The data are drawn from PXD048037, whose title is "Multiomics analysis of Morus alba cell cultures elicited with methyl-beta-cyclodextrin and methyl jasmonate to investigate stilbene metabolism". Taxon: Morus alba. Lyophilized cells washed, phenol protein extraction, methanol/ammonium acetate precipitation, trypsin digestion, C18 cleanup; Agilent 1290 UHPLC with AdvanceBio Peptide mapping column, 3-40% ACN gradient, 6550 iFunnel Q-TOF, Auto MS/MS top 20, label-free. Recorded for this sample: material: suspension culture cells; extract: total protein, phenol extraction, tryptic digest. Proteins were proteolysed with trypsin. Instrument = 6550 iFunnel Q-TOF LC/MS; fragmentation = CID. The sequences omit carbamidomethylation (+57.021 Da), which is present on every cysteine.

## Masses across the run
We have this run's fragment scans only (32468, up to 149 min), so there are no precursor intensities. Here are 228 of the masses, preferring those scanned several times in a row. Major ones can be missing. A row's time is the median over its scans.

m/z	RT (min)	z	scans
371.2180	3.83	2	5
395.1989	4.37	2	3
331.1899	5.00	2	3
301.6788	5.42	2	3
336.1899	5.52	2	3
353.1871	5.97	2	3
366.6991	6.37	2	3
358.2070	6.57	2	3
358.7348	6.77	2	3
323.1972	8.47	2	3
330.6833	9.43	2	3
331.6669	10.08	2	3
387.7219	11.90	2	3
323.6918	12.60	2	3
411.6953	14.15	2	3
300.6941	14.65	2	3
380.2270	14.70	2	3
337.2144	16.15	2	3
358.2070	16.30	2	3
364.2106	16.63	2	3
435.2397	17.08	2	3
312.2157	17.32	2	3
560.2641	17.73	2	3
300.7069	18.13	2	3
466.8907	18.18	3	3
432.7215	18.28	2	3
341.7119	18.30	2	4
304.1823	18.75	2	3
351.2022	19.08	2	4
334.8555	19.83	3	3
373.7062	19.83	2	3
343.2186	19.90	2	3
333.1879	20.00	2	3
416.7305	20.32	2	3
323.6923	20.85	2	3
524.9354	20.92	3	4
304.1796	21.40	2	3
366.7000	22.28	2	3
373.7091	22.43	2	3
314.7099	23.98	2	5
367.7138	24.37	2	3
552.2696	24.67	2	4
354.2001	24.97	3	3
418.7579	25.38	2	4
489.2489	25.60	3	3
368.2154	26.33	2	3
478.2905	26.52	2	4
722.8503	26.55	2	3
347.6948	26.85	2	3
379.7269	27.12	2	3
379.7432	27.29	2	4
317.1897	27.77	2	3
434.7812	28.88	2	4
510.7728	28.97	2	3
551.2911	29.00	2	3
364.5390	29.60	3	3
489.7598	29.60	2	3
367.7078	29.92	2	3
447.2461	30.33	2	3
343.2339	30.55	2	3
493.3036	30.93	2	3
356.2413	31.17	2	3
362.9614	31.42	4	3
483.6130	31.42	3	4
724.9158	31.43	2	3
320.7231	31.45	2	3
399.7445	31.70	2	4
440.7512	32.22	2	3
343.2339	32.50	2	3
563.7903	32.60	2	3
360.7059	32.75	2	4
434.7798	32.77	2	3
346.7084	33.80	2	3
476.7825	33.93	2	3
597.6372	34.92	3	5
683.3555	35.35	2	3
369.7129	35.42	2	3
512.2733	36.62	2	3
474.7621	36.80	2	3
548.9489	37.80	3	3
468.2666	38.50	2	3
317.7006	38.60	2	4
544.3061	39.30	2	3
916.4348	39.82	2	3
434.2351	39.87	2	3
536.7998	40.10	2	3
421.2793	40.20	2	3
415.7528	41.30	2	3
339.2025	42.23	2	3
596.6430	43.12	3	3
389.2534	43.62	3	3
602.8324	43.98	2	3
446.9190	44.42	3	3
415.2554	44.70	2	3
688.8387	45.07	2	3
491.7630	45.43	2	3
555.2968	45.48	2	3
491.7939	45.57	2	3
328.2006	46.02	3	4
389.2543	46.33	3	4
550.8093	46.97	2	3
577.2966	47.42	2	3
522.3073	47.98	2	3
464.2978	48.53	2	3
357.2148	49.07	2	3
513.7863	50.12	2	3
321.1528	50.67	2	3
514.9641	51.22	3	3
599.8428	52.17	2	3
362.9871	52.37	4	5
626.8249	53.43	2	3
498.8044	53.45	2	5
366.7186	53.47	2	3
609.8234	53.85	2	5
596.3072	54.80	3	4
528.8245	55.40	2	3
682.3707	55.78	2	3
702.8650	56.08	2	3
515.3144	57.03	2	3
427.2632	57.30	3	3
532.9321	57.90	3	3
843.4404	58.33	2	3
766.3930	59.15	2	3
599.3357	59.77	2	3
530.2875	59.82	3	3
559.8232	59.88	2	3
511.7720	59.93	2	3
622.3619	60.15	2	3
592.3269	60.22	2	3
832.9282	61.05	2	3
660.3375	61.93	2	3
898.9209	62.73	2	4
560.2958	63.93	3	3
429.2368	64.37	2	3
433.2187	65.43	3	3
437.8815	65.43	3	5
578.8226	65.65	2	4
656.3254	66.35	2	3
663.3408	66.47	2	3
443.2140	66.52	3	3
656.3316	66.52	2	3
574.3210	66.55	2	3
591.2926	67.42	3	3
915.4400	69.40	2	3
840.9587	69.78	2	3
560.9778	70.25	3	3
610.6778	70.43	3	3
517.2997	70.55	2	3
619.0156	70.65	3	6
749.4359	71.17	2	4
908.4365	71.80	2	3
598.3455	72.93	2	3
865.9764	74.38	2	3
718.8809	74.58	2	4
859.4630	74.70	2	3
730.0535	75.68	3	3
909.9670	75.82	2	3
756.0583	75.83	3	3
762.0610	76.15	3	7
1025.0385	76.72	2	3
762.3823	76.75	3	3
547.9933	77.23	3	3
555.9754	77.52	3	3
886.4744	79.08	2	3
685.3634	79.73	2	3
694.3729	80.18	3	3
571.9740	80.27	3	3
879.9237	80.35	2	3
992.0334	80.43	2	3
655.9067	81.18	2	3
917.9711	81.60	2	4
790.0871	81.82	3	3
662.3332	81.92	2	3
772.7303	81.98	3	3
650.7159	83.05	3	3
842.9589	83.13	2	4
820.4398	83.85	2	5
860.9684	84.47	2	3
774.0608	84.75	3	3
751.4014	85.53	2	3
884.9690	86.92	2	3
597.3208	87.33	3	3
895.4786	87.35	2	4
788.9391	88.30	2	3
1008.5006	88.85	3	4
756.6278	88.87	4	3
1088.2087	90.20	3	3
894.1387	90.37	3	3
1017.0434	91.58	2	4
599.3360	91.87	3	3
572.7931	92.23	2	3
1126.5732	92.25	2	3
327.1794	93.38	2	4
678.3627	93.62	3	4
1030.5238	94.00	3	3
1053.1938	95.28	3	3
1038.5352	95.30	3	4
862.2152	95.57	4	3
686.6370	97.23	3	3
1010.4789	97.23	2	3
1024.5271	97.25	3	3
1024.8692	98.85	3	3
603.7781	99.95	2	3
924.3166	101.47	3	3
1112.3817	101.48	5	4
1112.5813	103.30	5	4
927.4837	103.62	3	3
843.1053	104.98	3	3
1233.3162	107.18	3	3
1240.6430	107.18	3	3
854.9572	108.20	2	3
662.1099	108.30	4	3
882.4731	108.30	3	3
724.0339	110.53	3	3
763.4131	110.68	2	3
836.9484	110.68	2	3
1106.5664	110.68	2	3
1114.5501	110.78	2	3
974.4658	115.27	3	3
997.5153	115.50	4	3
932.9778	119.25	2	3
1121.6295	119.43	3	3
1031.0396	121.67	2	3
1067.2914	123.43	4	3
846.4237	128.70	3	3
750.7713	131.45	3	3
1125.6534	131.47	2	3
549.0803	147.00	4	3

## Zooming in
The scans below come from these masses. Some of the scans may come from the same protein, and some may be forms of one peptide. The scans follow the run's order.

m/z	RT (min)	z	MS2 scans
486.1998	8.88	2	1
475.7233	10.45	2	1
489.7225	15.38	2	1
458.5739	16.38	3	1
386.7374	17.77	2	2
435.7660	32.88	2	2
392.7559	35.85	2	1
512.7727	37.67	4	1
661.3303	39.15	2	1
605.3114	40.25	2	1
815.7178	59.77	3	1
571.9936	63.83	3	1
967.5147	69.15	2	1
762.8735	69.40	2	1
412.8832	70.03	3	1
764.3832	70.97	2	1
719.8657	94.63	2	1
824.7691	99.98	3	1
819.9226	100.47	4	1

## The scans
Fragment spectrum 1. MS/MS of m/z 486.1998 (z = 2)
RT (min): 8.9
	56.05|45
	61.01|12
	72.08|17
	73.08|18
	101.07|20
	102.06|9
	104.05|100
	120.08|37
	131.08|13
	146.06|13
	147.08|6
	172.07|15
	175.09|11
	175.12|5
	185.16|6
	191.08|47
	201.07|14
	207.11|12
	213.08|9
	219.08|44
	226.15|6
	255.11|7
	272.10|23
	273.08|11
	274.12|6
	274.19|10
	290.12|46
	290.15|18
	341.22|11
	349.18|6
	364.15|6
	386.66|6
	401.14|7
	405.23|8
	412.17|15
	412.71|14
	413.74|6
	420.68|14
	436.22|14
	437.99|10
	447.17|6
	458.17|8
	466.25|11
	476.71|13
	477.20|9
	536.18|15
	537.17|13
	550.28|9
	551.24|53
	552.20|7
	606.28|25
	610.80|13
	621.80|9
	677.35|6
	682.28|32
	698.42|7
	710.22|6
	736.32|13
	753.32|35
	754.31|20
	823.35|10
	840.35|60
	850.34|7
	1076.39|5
Peptide call: MSAMDSSSR
P(correct): 0.99
From: ATP synthase subunit gamma, mitochondrial (L484_007110, W9RZL6, Morus notabilis)
Peak labels: 104.05 [imm(M)], 175.12 [y1], 191.08 [a2], 201.07 [b2-H2O], 219.08 [b2], 272.10 [b3-H2O], 290.12 [b3], 349.18 [y3], 420.68 [y8²⁺], 436.22 [y4], 536.18 [b5], 551.24 [y5], 682.28 [y6], 753.32 [y7], 840.35 [y8]

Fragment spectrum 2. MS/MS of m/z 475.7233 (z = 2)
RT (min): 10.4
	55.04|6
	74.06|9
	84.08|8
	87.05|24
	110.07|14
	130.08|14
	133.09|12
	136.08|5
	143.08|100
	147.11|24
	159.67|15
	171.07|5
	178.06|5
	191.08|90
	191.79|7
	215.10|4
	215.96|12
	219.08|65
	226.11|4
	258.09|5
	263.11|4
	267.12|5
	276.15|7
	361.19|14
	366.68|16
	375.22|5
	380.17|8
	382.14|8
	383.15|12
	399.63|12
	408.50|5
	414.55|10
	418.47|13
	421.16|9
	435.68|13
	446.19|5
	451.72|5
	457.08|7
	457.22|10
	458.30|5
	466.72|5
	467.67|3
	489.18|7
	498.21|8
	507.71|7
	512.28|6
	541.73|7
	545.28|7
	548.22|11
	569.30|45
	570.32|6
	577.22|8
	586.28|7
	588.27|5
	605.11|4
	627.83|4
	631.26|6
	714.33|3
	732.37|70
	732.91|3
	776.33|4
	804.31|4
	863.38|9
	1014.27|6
Peptide call: SMYGHVEK
P(correct): 0.99
From: NAD(P)H dehydrogenase (quinone) (L484_002936, W9SHP8, Morus notabilis)
Peak labels: 110.07 [imm(H)], 130.08 [y1-NH3], 147.11 [y1], 191.08 [a2], 219.08 [b2], 276.15 [y2], 366.68 [y6²⁺], 375.22 [y3], 382.14 [b3], 421.16 [b4-H2O], 457.22 [YGHV internal], 466.72 [precursor-H2O²⁺], 512.28 [y4], 569.30 [y5], 732.37 [y6]

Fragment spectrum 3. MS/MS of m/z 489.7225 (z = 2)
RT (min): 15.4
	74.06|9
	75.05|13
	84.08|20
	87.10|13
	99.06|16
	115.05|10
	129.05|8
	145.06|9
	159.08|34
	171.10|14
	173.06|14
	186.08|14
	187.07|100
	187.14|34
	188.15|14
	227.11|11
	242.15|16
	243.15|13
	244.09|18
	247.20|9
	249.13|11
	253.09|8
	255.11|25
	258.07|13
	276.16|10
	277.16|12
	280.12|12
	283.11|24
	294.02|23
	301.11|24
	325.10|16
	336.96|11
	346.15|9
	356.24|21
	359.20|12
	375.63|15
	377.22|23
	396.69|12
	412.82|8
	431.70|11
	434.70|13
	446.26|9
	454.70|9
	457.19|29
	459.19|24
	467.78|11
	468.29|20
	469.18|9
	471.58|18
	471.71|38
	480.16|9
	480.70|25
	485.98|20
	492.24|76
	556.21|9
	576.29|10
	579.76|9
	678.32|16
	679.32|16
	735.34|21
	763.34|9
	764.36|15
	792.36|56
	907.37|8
Peptide call: ADGGWDTTR
P(correct): 0.90
From: Protein SEC13-like protein (L484_006848, W9R5V5, Morus notabilis)
Peak labels: 74.06 [imm(T)], 145.06 [DG-CO internal], 159.08 [a2], 173.06 [DG internal], 187.07 [b2], 244.09 [b3], 276.16 [y2], 283.11 [b4-H2O], 301.11 [b4], 359.20 [y3-H2O], 377.22 [y3], 396.69 [y7²⁺], 469.18 [b5-H2O], 480.70 [precursor-H2O²⁺], 492.24 [y4], 678.32 [y5], 735.34 [y6], 792.36 [y7], 907.37 [y8]

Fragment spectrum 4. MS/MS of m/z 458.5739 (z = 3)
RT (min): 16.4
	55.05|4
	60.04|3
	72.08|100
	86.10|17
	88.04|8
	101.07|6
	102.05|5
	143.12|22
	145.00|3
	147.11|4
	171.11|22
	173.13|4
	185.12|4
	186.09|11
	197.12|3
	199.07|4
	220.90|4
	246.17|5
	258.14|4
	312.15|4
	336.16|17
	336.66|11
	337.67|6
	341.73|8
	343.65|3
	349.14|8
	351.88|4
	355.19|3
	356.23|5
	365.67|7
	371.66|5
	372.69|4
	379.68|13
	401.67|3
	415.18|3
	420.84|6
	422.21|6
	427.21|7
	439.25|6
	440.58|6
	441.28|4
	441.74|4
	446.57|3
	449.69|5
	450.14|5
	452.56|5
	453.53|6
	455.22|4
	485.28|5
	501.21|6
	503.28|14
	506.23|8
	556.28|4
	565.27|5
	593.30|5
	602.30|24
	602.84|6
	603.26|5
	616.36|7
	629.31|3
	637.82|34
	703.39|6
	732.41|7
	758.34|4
Peptide call: VADRNDSIEQVK
P(correct): 0.99
From: Succinate--CoA ligase [ADP-forming] subunit beta, mitochondrial (L484_005931, W9R0G6, Morus notabilis)
Peak labels: 72.08 [imm(V)], 86.10 [imm(L/I)], 102.05 [imm(E)], 143.12 [a2], 171.11 [b2], 246.17 [y2], 258.14 [a3], 336.16 [b6²⁺], 356.23 [y3-H2O], 379.68 [b7²⁺], 427.21 [b8-H2O²⁺], 452.56 [precursor-H2O³⁺], 485.28 [y4-H2O], 503.28 [y4], 556.28 [b5], 593.30 [y10-H2O²⁺], 602.30 [y10²⁺], 616.36 [y5], 629.31 [y11-NH3²⁺], 637.82 [y11²⁺], 703.39 [y6], 758.34 [b7]

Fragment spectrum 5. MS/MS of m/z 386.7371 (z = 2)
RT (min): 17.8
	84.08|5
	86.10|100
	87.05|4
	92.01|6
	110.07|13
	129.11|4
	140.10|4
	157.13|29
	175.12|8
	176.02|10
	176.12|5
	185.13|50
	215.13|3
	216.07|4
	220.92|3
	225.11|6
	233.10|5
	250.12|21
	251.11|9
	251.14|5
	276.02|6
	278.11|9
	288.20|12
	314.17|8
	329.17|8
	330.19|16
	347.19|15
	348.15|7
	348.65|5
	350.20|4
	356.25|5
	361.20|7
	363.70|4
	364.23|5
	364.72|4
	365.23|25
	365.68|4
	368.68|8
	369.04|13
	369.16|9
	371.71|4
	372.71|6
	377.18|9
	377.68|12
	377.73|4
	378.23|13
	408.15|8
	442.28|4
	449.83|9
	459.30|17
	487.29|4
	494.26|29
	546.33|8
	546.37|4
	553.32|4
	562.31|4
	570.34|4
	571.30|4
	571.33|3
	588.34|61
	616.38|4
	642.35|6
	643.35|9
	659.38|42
Peptide call: unidentified

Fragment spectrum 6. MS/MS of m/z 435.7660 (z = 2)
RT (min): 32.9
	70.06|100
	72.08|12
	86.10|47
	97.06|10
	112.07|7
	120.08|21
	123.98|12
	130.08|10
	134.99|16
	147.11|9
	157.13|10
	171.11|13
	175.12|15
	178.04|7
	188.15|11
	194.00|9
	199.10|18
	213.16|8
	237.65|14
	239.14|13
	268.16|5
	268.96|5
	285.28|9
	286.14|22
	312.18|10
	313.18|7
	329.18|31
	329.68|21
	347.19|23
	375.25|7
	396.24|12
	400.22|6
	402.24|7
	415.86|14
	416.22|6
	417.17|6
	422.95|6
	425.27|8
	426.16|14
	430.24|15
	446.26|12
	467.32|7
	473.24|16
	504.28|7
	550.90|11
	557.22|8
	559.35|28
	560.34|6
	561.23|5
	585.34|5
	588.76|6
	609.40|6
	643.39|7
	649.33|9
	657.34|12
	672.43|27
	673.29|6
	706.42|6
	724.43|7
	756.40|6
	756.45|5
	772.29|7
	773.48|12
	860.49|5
Peptide call: no peptide assigned

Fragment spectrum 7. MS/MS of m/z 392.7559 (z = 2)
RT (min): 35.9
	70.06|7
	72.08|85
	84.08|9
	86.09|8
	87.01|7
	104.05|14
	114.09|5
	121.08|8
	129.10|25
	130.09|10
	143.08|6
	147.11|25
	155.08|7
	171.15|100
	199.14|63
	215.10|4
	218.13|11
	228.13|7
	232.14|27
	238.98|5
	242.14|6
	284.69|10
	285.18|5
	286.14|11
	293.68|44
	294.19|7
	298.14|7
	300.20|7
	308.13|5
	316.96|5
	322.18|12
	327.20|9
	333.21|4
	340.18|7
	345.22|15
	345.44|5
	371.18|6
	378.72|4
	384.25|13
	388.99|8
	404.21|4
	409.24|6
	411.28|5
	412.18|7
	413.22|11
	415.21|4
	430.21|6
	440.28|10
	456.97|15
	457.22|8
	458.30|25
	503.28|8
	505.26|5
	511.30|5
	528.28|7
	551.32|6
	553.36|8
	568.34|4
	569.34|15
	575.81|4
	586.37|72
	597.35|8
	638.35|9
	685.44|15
Peptide call: VVQILGR
P(correct): 0.90
From: Chaperone protein ClpC (L484_005194, W9R8X7, Morus notabilis)
Peak labels: 72.08 [imm(V)], 86.09 [imm(L/I)], 171.15 [a2], 199.14 [b2], 232.14 [y2], 285.18 [y5-NH3²⁺], 293.68 [y5²⁺], 327.20 [b3], 345.22 [y3], 440.28 [b4], 458.30 [y4], 553.36 [b5], 569.34 [y5-NH3], 586.37 [y5], 685.44 [y6]

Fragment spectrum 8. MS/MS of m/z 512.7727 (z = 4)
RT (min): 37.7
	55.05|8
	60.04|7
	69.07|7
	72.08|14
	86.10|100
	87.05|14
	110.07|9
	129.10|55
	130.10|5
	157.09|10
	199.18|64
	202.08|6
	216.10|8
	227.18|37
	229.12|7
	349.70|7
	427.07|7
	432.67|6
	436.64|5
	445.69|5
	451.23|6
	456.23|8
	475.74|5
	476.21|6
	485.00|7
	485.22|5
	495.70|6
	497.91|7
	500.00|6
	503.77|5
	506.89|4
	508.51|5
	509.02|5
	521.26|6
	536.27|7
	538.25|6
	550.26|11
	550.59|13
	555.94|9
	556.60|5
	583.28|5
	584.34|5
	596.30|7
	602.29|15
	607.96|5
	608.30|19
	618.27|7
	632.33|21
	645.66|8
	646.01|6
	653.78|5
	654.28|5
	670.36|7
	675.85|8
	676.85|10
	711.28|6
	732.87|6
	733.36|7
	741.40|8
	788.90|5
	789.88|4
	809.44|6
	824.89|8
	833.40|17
Peptide call: IIGVSNNSGSQHLATLSGHR
P(correct): 0.99
From: Protein SEC13-like protein (L484_006848, W9R5V5, Morus notabilis)
Peak labels: 60.04 [imm(S)], 72.08 [imm(V)], 86.10 [imm(L/I)], 87.05 [imm(N)], 110.07 [imm(H)], 199.18 [a2], 202.08 [SN internal], 216.10 [SQ internal], 227.18 [b2], 456.23 [y4], 508.51 [precursor-NH3⁴⁺], 555.94 [y16³⁺], 584.34 [b6], 607.96 [y18³⁺], 632.33 [y12²⁺], 645.66 [y19³⁺], 670.36 [y6], 675.85 [y13²⁺], 732.87 [y14²⁺], 741.40 [y7], 789.88 [y15²⁺], 824.89 [y16-NH3²⁺], 833.40 [y16²⁺]

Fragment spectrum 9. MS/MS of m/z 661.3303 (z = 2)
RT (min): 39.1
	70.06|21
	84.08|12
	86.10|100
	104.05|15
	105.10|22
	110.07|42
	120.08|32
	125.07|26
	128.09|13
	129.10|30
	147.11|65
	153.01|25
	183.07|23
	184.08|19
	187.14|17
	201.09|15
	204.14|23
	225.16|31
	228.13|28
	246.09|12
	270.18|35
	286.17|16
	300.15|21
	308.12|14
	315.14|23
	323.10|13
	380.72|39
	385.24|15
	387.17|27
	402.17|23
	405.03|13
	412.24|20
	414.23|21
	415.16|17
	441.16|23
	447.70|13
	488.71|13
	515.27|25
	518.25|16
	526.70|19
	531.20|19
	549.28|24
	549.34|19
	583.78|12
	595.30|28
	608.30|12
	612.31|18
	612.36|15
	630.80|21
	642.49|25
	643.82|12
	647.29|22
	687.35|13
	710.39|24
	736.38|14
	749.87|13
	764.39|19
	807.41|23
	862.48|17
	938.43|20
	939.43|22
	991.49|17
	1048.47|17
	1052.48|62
Peptide call: GVINMATCQTVK
P(correct): 0.90
From: Pleckstrin-like domain-containing protein 1 (L484_022026, W9RPH6, Morus notabilis)
Peak labels: 86.10 [imm(L/I)], 104.05 [imm(M)], 129.10 [a2], 270.18 [b3], 515.27 [b5], 687.35 [b7], 807.41 [y7], 938.43 [y8], 1052.48 [y9]

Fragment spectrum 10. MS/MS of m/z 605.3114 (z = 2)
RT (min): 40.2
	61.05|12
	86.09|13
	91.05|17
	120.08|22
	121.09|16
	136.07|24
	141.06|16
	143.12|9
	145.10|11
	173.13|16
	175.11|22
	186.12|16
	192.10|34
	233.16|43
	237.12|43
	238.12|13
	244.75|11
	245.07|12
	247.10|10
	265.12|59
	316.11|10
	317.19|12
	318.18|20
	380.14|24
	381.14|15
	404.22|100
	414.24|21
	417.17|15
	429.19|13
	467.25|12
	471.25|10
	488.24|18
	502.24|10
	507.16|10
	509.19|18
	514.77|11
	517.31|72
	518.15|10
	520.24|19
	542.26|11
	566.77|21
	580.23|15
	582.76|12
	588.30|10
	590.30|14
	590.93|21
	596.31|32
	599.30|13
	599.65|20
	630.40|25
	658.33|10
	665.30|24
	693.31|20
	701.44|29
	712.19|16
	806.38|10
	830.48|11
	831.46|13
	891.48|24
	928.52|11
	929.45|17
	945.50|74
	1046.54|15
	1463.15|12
Peptide call: YTDEALISAAR
P(correct): 0.99
From: Chaperone protein ClpC (L484_005194, W9R8X7, Morus notabilis)
Peak labels: 86.09 [imm(L/I)], 136.07 [imm(Y)], 237.12 [a2], 247.10 [b2-H2O], 265.12 [b2], 317.19 [y3], 380.14 [b3], 404.22 [y4], 509.19 [b4], 514.77 [y10-H2O²⁺], 517.31 [y5], 580.23 [b5], 596.31 [precursor-H2O²⁺], 630.40 [y6], 693.31 [b6], 701.44 [y7], 806.38 [b7], 830.48 [y8], 945.50 [y9], 1046.54 [y10]

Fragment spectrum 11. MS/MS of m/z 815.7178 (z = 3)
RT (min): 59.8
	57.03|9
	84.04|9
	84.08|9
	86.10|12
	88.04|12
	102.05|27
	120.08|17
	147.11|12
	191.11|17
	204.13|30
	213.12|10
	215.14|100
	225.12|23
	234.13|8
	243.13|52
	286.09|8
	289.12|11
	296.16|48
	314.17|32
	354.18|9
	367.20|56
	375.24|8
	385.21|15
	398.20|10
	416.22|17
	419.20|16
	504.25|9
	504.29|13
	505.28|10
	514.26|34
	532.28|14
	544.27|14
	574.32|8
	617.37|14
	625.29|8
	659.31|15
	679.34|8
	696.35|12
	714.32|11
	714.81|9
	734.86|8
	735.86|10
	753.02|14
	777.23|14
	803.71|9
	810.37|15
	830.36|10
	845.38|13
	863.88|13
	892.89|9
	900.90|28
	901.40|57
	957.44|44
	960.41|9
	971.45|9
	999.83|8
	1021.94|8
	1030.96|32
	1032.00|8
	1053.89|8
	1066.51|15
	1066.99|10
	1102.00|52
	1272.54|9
Peptide call: EIAAFLGQTSHETTGGWDGAPDGK
P(correct): 0.90
From: a variant or close relative of Endochitinase 1 (L484_014360, W9RW85, Morus notabilis)
Peak labels: 84.04 [imm(E-H2O)], 86.10 [imm(L/I)], 102.05 [a1], 120.08 [imm(F)], 147.11 [y1], 215.14 [a2], 225.12 [b2-H2O], 243.13 [b2], 296.16 [b3-H2O], 314.17 [b3], 367.20 [b4-H2O], 385.21 [b4], 398.20 [y4-H2O], 416.22 [y4], 514.26 [b5-H2O], 532.28 [b5], 544.27 [y6], 659.31 [y7], 714.32 [y14²⁺], 734.86 [b14-H2O²⁺], 845.38 [y8], 863.88 [y17-NH3²⁺], 900.90 [y18²⁺], 901.40 [y18²⁺ 13C], 957.44 [y19²⁺], 971.45 [b19-NH3²⁺], 1030.96 [y20²⁺], 1066.51 [y21²⁺], 1102.00 [y22²⁺], 1272.54 [y13-H2O]

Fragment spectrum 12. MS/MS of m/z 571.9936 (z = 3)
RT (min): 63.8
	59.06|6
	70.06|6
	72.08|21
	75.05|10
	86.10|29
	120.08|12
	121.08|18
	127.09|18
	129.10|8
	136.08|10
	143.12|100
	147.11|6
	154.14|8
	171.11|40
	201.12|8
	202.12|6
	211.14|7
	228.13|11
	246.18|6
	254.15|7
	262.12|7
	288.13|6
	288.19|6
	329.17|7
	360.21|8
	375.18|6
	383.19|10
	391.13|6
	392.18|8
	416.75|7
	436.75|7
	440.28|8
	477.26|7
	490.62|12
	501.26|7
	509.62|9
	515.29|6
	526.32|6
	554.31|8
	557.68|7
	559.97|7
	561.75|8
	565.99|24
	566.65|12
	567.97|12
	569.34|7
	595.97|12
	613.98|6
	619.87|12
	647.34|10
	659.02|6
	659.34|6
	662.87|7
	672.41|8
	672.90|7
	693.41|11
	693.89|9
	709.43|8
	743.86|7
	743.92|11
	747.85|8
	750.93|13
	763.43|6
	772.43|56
Peptide call: GLGTFTSGLK[Carbamyl]GGVHIVK
P(correct): 0.35
From: Succinate--CoA ligase [ADP-forming] subunit beta, mitochondrial (L484_005931, W9R0G6, Morus notabilis), if the peptide is right
Peak labels: 72.08 [imm(V)], 86.10 [imm(L/I)], 120.08 [imm(F)], 129.10 [y1-H2O], 143.12 [a2], 147.11 [y1], 171.11 [b2], 228.13 [b3], 246.18 [y2], 565.99 [precursor-H2O³⁺], 569.34 [y11²⁺], 619.87 [y12²⁺], 709.43 [y7], 743.92 [y14²⁺], 763.43 [y15-H2O²⁺], 772.43 [y15²⁺]

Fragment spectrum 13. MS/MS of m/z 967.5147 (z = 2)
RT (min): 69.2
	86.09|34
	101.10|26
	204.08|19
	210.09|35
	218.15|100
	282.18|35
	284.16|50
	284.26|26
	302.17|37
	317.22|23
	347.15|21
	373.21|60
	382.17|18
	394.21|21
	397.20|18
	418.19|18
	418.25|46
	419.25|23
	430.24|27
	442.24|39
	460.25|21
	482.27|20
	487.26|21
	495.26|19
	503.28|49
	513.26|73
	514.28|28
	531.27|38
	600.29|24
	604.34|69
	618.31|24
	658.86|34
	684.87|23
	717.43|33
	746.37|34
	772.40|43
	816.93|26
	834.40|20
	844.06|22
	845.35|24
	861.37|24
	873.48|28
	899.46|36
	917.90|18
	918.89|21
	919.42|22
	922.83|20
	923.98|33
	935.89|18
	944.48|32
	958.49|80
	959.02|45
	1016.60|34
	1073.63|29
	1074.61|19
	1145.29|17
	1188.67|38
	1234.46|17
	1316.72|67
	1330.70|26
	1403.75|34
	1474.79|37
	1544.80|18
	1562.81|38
Peptide call: STIASASQDGTVVIWTVAK
P(correct): 0.99
From: Protein SEC13-like protein (L484_006848, W9R5V5, Morus notabilis)
Peak labels: 86.09 [imm(L/I)], 218.15 [y2], 284.16 [b3-H2O], 302.17 [b3], 317.22 [y3], 373.21 [b4], 442.24 [b5-H2O], 460.25 [b5], 503.28 [a6], 513.26 [b6-H2O], 531.27 [b6], 600.29 [b7-H2O], 604.34 [y5], 618.31 [b7], 658.86 [y12²⁺], 717.43 [y6], 746.37 [b8], 772.40 [y15-H2O²⁺], 816.93 [y16²⁺], 873.48 [y17²⁺], 959.02 [precursor-NH3²⁺], 1016.60 [y9], 1073.63 [y10], 1188.67 [y11], 1316.72 [y12], 1330.70 [b14], 1403.75 [y13], 1474.79 [y14], 1544.80 [y15-NH3]

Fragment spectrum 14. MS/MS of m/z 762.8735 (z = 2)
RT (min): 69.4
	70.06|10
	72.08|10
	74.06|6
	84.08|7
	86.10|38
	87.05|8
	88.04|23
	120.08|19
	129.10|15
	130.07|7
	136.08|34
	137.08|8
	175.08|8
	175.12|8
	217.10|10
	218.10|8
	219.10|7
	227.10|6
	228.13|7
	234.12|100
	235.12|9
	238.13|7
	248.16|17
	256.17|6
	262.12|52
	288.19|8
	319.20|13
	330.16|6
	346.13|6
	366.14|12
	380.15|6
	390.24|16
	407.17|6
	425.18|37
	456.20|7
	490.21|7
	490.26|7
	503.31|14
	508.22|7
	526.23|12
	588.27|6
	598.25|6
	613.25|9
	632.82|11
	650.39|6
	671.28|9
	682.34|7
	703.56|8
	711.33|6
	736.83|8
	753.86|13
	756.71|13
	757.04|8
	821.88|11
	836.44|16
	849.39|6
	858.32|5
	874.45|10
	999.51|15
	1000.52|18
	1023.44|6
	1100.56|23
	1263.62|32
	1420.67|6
Peptide call: NFYTYDAFIAATK
P(correct): 0.99
From: Endochitinase 1 (L484_014360, W9RW85, Morus notabilis)
Peak labels: 74.06 [imm(T)], 84.08 [imm(K-NH3)], 86.10 [imm(L/I)], 88.04 [imm(D)], 120.08 [imm(F)], 129.10 [y1-H2O], 136.08 [imm(Y)], 234.12 [a2], 248.16 [y2], 256.17 [IAA internal], 262.12 [b2], 319.20 [y3], 380.15 [TYD internal], 390.24 [y4], 407.17 [b3-H2O], 425.18 [b3], 503.31 [y5], 508.22 [b4-H2O], 526.23 [b4], 650.39 [y6], 671.28 [b5-H2O], 753.86 [precursor-H2O²⁺], 836.44 [y8], 858.32 [b7-NH3], 999.51 [y9], 1000.52 [y9 13C], 1100.56 [y10], 1263.62 [y11]

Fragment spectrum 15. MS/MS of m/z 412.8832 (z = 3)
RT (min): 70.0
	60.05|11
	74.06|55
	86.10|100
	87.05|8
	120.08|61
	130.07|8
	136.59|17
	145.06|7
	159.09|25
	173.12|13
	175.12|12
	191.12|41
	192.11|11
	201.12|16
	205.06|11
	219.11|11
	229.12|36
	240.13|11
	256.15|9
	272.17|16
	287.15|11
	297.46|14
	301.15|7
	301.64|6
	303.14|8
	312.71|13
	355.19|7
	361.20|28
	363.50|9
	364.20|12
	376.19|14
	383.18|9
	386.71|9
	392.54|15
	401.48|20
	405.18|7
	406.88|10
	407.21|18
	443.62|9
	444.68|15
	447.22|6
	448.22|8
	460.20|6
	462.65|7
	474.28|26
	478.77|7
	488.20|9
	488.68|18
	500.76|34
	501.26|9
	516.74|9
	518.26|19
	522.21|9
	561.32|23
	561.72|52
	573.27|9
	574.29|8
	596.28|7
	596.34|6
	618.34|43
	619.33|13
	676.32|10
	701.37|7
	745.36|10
Peptide call: AFLDATGSLWR
P(correct): 0.99
From: NAD(P)H dehydrogenase (quinone) (L484_002936, W9SHP8, Morus notabilis)
Peak labels: 60.05 [imm(S)], 86.10 [imm(L/I)], 120.08 [imm(F)], 145.06 [GS internal], 159.09 [imm(W)], 175.12 [y1], 191.12 [a2], 201.12 [SL internal], 219.11 [b2], 361.20 [y2], 376.19 [FLD internal], 386.71 [y7-H2O²⁺], 406.88 [precursor-H2O³⁺], 407.21 [precursor-NH3³⁺], 447.22 [b4], 474.28 [y3], 500.76 [y9-H2O²⁺], 501.26 [y9-NH3²⁺], 518.26 [b5], 561.32 [y4], 574.29 [y10-H2O²⁺], 618.34 [y5], 676.32 [b7], 701.37 [y6-H2O], 745.36 [b8-H2O]

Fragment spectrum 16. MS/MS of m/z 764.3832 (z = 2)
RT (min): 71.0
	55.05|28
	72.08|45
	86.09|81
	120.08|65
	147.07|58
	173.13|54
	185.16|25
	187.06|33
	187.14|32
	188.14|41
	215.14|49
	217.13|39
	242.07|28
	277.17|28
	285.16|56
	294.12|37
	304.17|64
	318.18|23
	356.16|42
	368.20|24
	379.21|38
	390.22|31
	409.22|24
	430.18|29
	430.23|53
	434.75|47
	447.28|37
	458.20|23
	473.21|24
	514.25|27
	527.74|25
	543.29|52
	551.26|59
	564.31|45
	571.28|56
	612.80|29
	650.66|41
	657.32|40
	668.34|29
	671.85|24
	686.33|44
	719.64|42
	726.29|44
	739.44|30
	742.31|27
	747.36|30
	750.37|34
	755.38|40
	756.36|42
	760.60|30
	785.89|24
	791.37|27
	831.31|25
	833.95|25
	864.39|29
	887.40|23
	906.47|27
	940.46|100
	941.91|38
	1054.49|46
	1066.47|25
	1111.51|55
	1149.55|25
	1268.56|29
Peptide call: VGFLGNPSDVYFGR
P(correct): 0.99
From: glucuronokinase (L484_020582, W9S8V0, Morus notabilis)
Peak labels: 72.08 [imm(V)], 86.09 [imm(L/I)], 120.08 [imm(F)], 304.17 [b3], 318.18 [GFL internal], 379.21 [y3], 527.74 [y9²⁺], 571.28 [b6-NH3], 612.80 [y11²⁺], 668.34 [b7-NH3], 686.33 [y12²⁺], 755.38 [precursor-H2O²⁺], 756.36 [y6], 887.40 [b9], 940.46 [y8], 1054.49 [y9], 1111.51 [y10], 1149.55 [b11]

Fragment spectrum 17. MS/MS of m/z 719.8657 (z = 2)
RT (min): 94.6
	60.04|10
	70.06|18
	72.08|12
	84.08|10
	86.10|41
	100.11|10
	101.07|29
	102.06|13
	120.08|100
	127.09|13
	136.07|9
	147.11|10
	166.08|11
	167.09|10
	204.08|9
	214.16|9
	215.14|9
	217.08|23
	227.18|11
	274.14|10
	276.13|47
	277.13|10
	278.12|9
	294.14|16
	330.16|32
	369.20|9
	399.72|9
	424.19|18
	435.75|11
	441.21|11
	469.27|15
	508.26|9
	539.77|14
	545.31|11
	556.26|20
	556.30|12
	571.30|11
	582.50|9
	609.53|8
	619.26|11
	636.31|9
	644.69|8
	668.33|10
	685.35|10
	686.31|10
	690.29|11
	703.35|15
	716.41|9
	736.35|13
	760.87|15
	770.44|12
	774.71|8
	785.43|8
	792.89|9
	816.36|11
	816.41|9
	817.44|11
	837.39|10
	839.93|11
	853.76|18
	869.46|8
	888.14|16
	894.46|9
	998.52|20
Peptide call: SEILQNLAEFQF
P(correct): 0.99
From: ATP synthase subunit gamma, mitochondrial (L484_007110, W9RZL6, Morus notabilis)
Peak labels: 86.10 [imm(L/I)], 101.07 [imm(Q)], 120.08 [imm(F)], 166.08 [y1], 217.08 [b2], 276.13 [y2-H2O], 294.14 [y2], 330.16 [b3], 424.19 [y3-NH3], 441.21 [y3], 571.30 [b5], 668.33 [b6-NH3], 685.35 [b6], 736.35 [y6-H2O], 869.46 [b8], 998.52 [b9]

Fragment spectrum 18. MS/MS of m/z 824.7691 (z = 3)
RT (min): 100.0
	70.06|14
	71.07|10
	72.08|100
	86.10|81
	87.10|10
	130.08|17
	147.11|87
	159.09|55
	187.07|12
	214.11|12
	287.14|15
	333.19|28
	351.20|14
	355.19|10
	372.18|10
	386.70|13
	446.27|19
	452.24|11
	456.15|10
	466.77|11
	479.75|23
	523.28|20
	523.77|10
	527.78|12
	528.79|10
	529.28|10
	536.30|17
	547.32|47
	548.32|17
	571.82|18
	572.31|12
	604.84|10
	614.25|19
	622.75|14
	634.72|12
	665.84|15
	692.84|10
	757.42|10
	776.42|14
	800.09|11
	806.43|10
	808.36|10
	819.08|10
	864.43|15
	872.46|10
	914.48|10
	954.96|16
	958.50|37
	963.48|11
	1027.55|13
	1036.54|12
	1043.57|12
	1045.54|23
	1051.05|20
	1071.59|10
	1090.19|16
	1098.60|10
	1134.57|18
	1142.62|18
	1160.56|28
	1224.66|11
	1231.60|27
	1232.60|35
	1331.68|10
Peptide call: VSWSLTGNLLAVADGNNNVTLWK
P(correct): 0.90
From: Protein SEC13-like protein (L484_006848, W9R5V5, Morus notabilis)
Peak labels: 72.08 [imm(V)], 86.10 [imm(L/I)], 130.08 [y1-NH3], 147.11 [y1], 159.09 [imm(W)], 187.07 [AD internal], 333.19 [y2], 446.27 [y3], 523.28 [y9²⁺], 547.32 [y4], 665.84 [y12²⁺], 692.84 [y13-NH3²⁺], 819.08 [precursor-NH3³⁺], 958.50 [b9], 1045.54 [y9], 1071.59 [b10], 1134.57 [y21-H2O²⁺], 1142.62 [b11], 1160.56 [y10], 1224.66 [b12-NH3], 1231.60 [y11], 1232.60 [y11 13C]

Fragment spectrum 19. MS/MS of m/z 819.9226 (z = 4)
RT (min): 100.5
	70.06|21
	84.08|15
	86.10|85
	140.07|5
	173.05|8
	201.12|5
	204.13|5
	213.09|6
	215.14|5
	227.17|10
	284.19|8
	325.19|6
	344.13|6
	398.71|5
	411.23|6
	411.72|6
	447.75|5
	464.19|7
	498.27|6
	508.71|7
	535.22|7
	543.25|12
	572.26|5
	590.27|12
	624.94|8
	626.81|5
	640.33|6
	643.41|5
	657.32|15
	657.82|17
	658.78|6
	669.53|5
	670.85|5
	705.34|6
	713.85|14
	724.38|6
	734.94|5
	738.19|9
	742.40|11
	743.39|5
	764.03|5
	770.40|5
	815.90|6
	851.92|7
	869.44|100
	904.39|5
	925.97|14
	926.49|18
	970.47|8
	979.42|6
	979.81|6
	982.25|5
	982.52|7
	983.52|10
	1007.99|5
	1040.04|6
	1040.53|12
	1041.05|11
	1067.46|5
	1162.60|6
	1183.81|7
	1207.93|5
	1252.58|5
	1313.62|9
Peptide call: LGHGIYTPMDIDLLPPLHLIYAENPSDSGK
P(correct): 0.90
From: glucuronokinase (L484_020582, W9S8V0, Morus notabilis)
Peak labels: 70.06 [imm(P)], 86.10 [imm(L/I)], 204.13 [y2], 411.23 [b8-H2O²⁺], 543.25 [b10²⁺], 572.26 [y6-H2O], 590.27 [y6], 657.32 [b12²⁺], 657.82 [b12²⁺ 13C], 713.85 [b13²⁺], 724.38 [b7-H2O], 742.40 [b7], 770.40 [b14²⁺], 869.44 [y16²⁺], 904.39 [y9], 925.97 [y17²⁺], 970.47 [b9], 982.52 [y18²⁺], 983.52 [b18-H2O²⁺], 1040.04 [y19²⁺], 1067.46 [y10], 1313.62 [b12]

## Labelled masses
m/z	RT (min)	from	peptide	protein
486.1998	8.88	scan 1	MSAMDSSSR	ATP synthase subunit gamma, mitochondrial (W9RZL6)
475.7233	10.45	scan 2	SMYGHVEK	NAD(P)H dehydrogenase (quinone) (W9SHP8)
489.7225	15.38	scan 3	ADGGWDTTR	Protein SEC13-like protein (W9R5V5)
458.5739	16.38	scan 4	VADRNDSIEQVK	Succinate--CoA ligase [ADP-forming] subunit beta, mitochondrial (W9R0G6)
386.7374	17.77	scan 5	not assigned	-
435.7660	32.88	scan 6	not assigned	-
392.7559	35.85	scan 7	VVQILGR	Chaperone protein ClpC (W9R8X7)
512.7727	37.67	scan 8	IIGVSNNSGSQHLATLSGHR	Protein SEC13-like protein (W9R5V5)
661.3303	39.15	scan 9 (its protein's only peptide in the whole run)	GVINMATCQTVK	Pleckstrin-like domain-containing protein 1 (W9RPH6) (rests on one peptide)
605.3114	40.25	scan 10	YTDEALISAAR	Chaperone protein ClpC (W9R8X7)
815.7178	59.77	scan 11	EIAAFLGQTSHETTGGWDGAPDGK	a variant or close relative of Endochitinase 1 (W9RW85)
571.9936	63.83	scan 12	GLGTFTSGLK[Carbamyl]GGVHIVK (only a guess)	Succinate--CoA ligase [ADP-forming] subunit beta, mitochondrial (W9R0G6), if the peptide is right
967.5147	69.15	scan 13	STIASASQDGTVVIWTVAK	Protein SEC13-like protein (W9R5V5)
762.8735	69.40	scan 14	NFYTYDAFIAATK	Endochitinase 1 (W9RW85)
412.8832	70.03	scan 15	AFLDATGSLWR	NAD(P)H dehydrogenase (quinone) (W9SHP8)
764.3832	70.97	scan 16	VGFLGNPSDVYFGR	glucuronokinase (W9S8V0)
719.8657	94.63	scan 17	SEILQNLAEFQF	ATP synthase subunit gamma, mitochondrial (W9RZL6)
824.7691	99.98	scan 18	VSWSLTGNLLAVADGNNNVTLWK	Protein SEC13-like protein (W9R5V5)
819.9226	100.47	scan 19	LGHGIYTPMDIDLLPPLHLIYAENPSDSGK	glucuronokinase (W9S8V0)

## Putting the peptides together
- Scans 1 and 17: 2 peptides of ATP synthase subunit gamma, mitochondrial (L484_007110, W9RZL6, Morus notabilis). These scans cover residues 250-261 and 281-289 of its 326 residues.
- Scans 2 and 15: 2 peptides of NAD(P)H dehydrogenase (quinone) (L484_002936, W9SHP8, Morus notabilis). These scans cover residues 11-18 and 91-101 of its 203 residues.
- Scans 3, 8, 13 and 18: 4 peptides of Protein SEC13-like protein (L484_006848, W9R5V5, Morus notabilis). These scans cover residues 37-56, 136-144, 227-245 and 265-287 of its 302 residues.
- Scans 7 and 10: 2 peptides of Chaperone protein ClpC (L484_005194, W9R8X7, Morus notabilis). These scans cover residues 269-275 and 443-453 of its 571 residues.
- Scans 11 and 14: 2 peptides of Endochitinase 1 (L484_014360, W9RW85, Morus notabilis) or of its close relatives.
- Scans 16 and 19: 2 peptides of glucuronokinase (L484_020582, W9S8V0, Morus notabilis). These scans cover residues 23-36 and 199-228 of its 360 residues.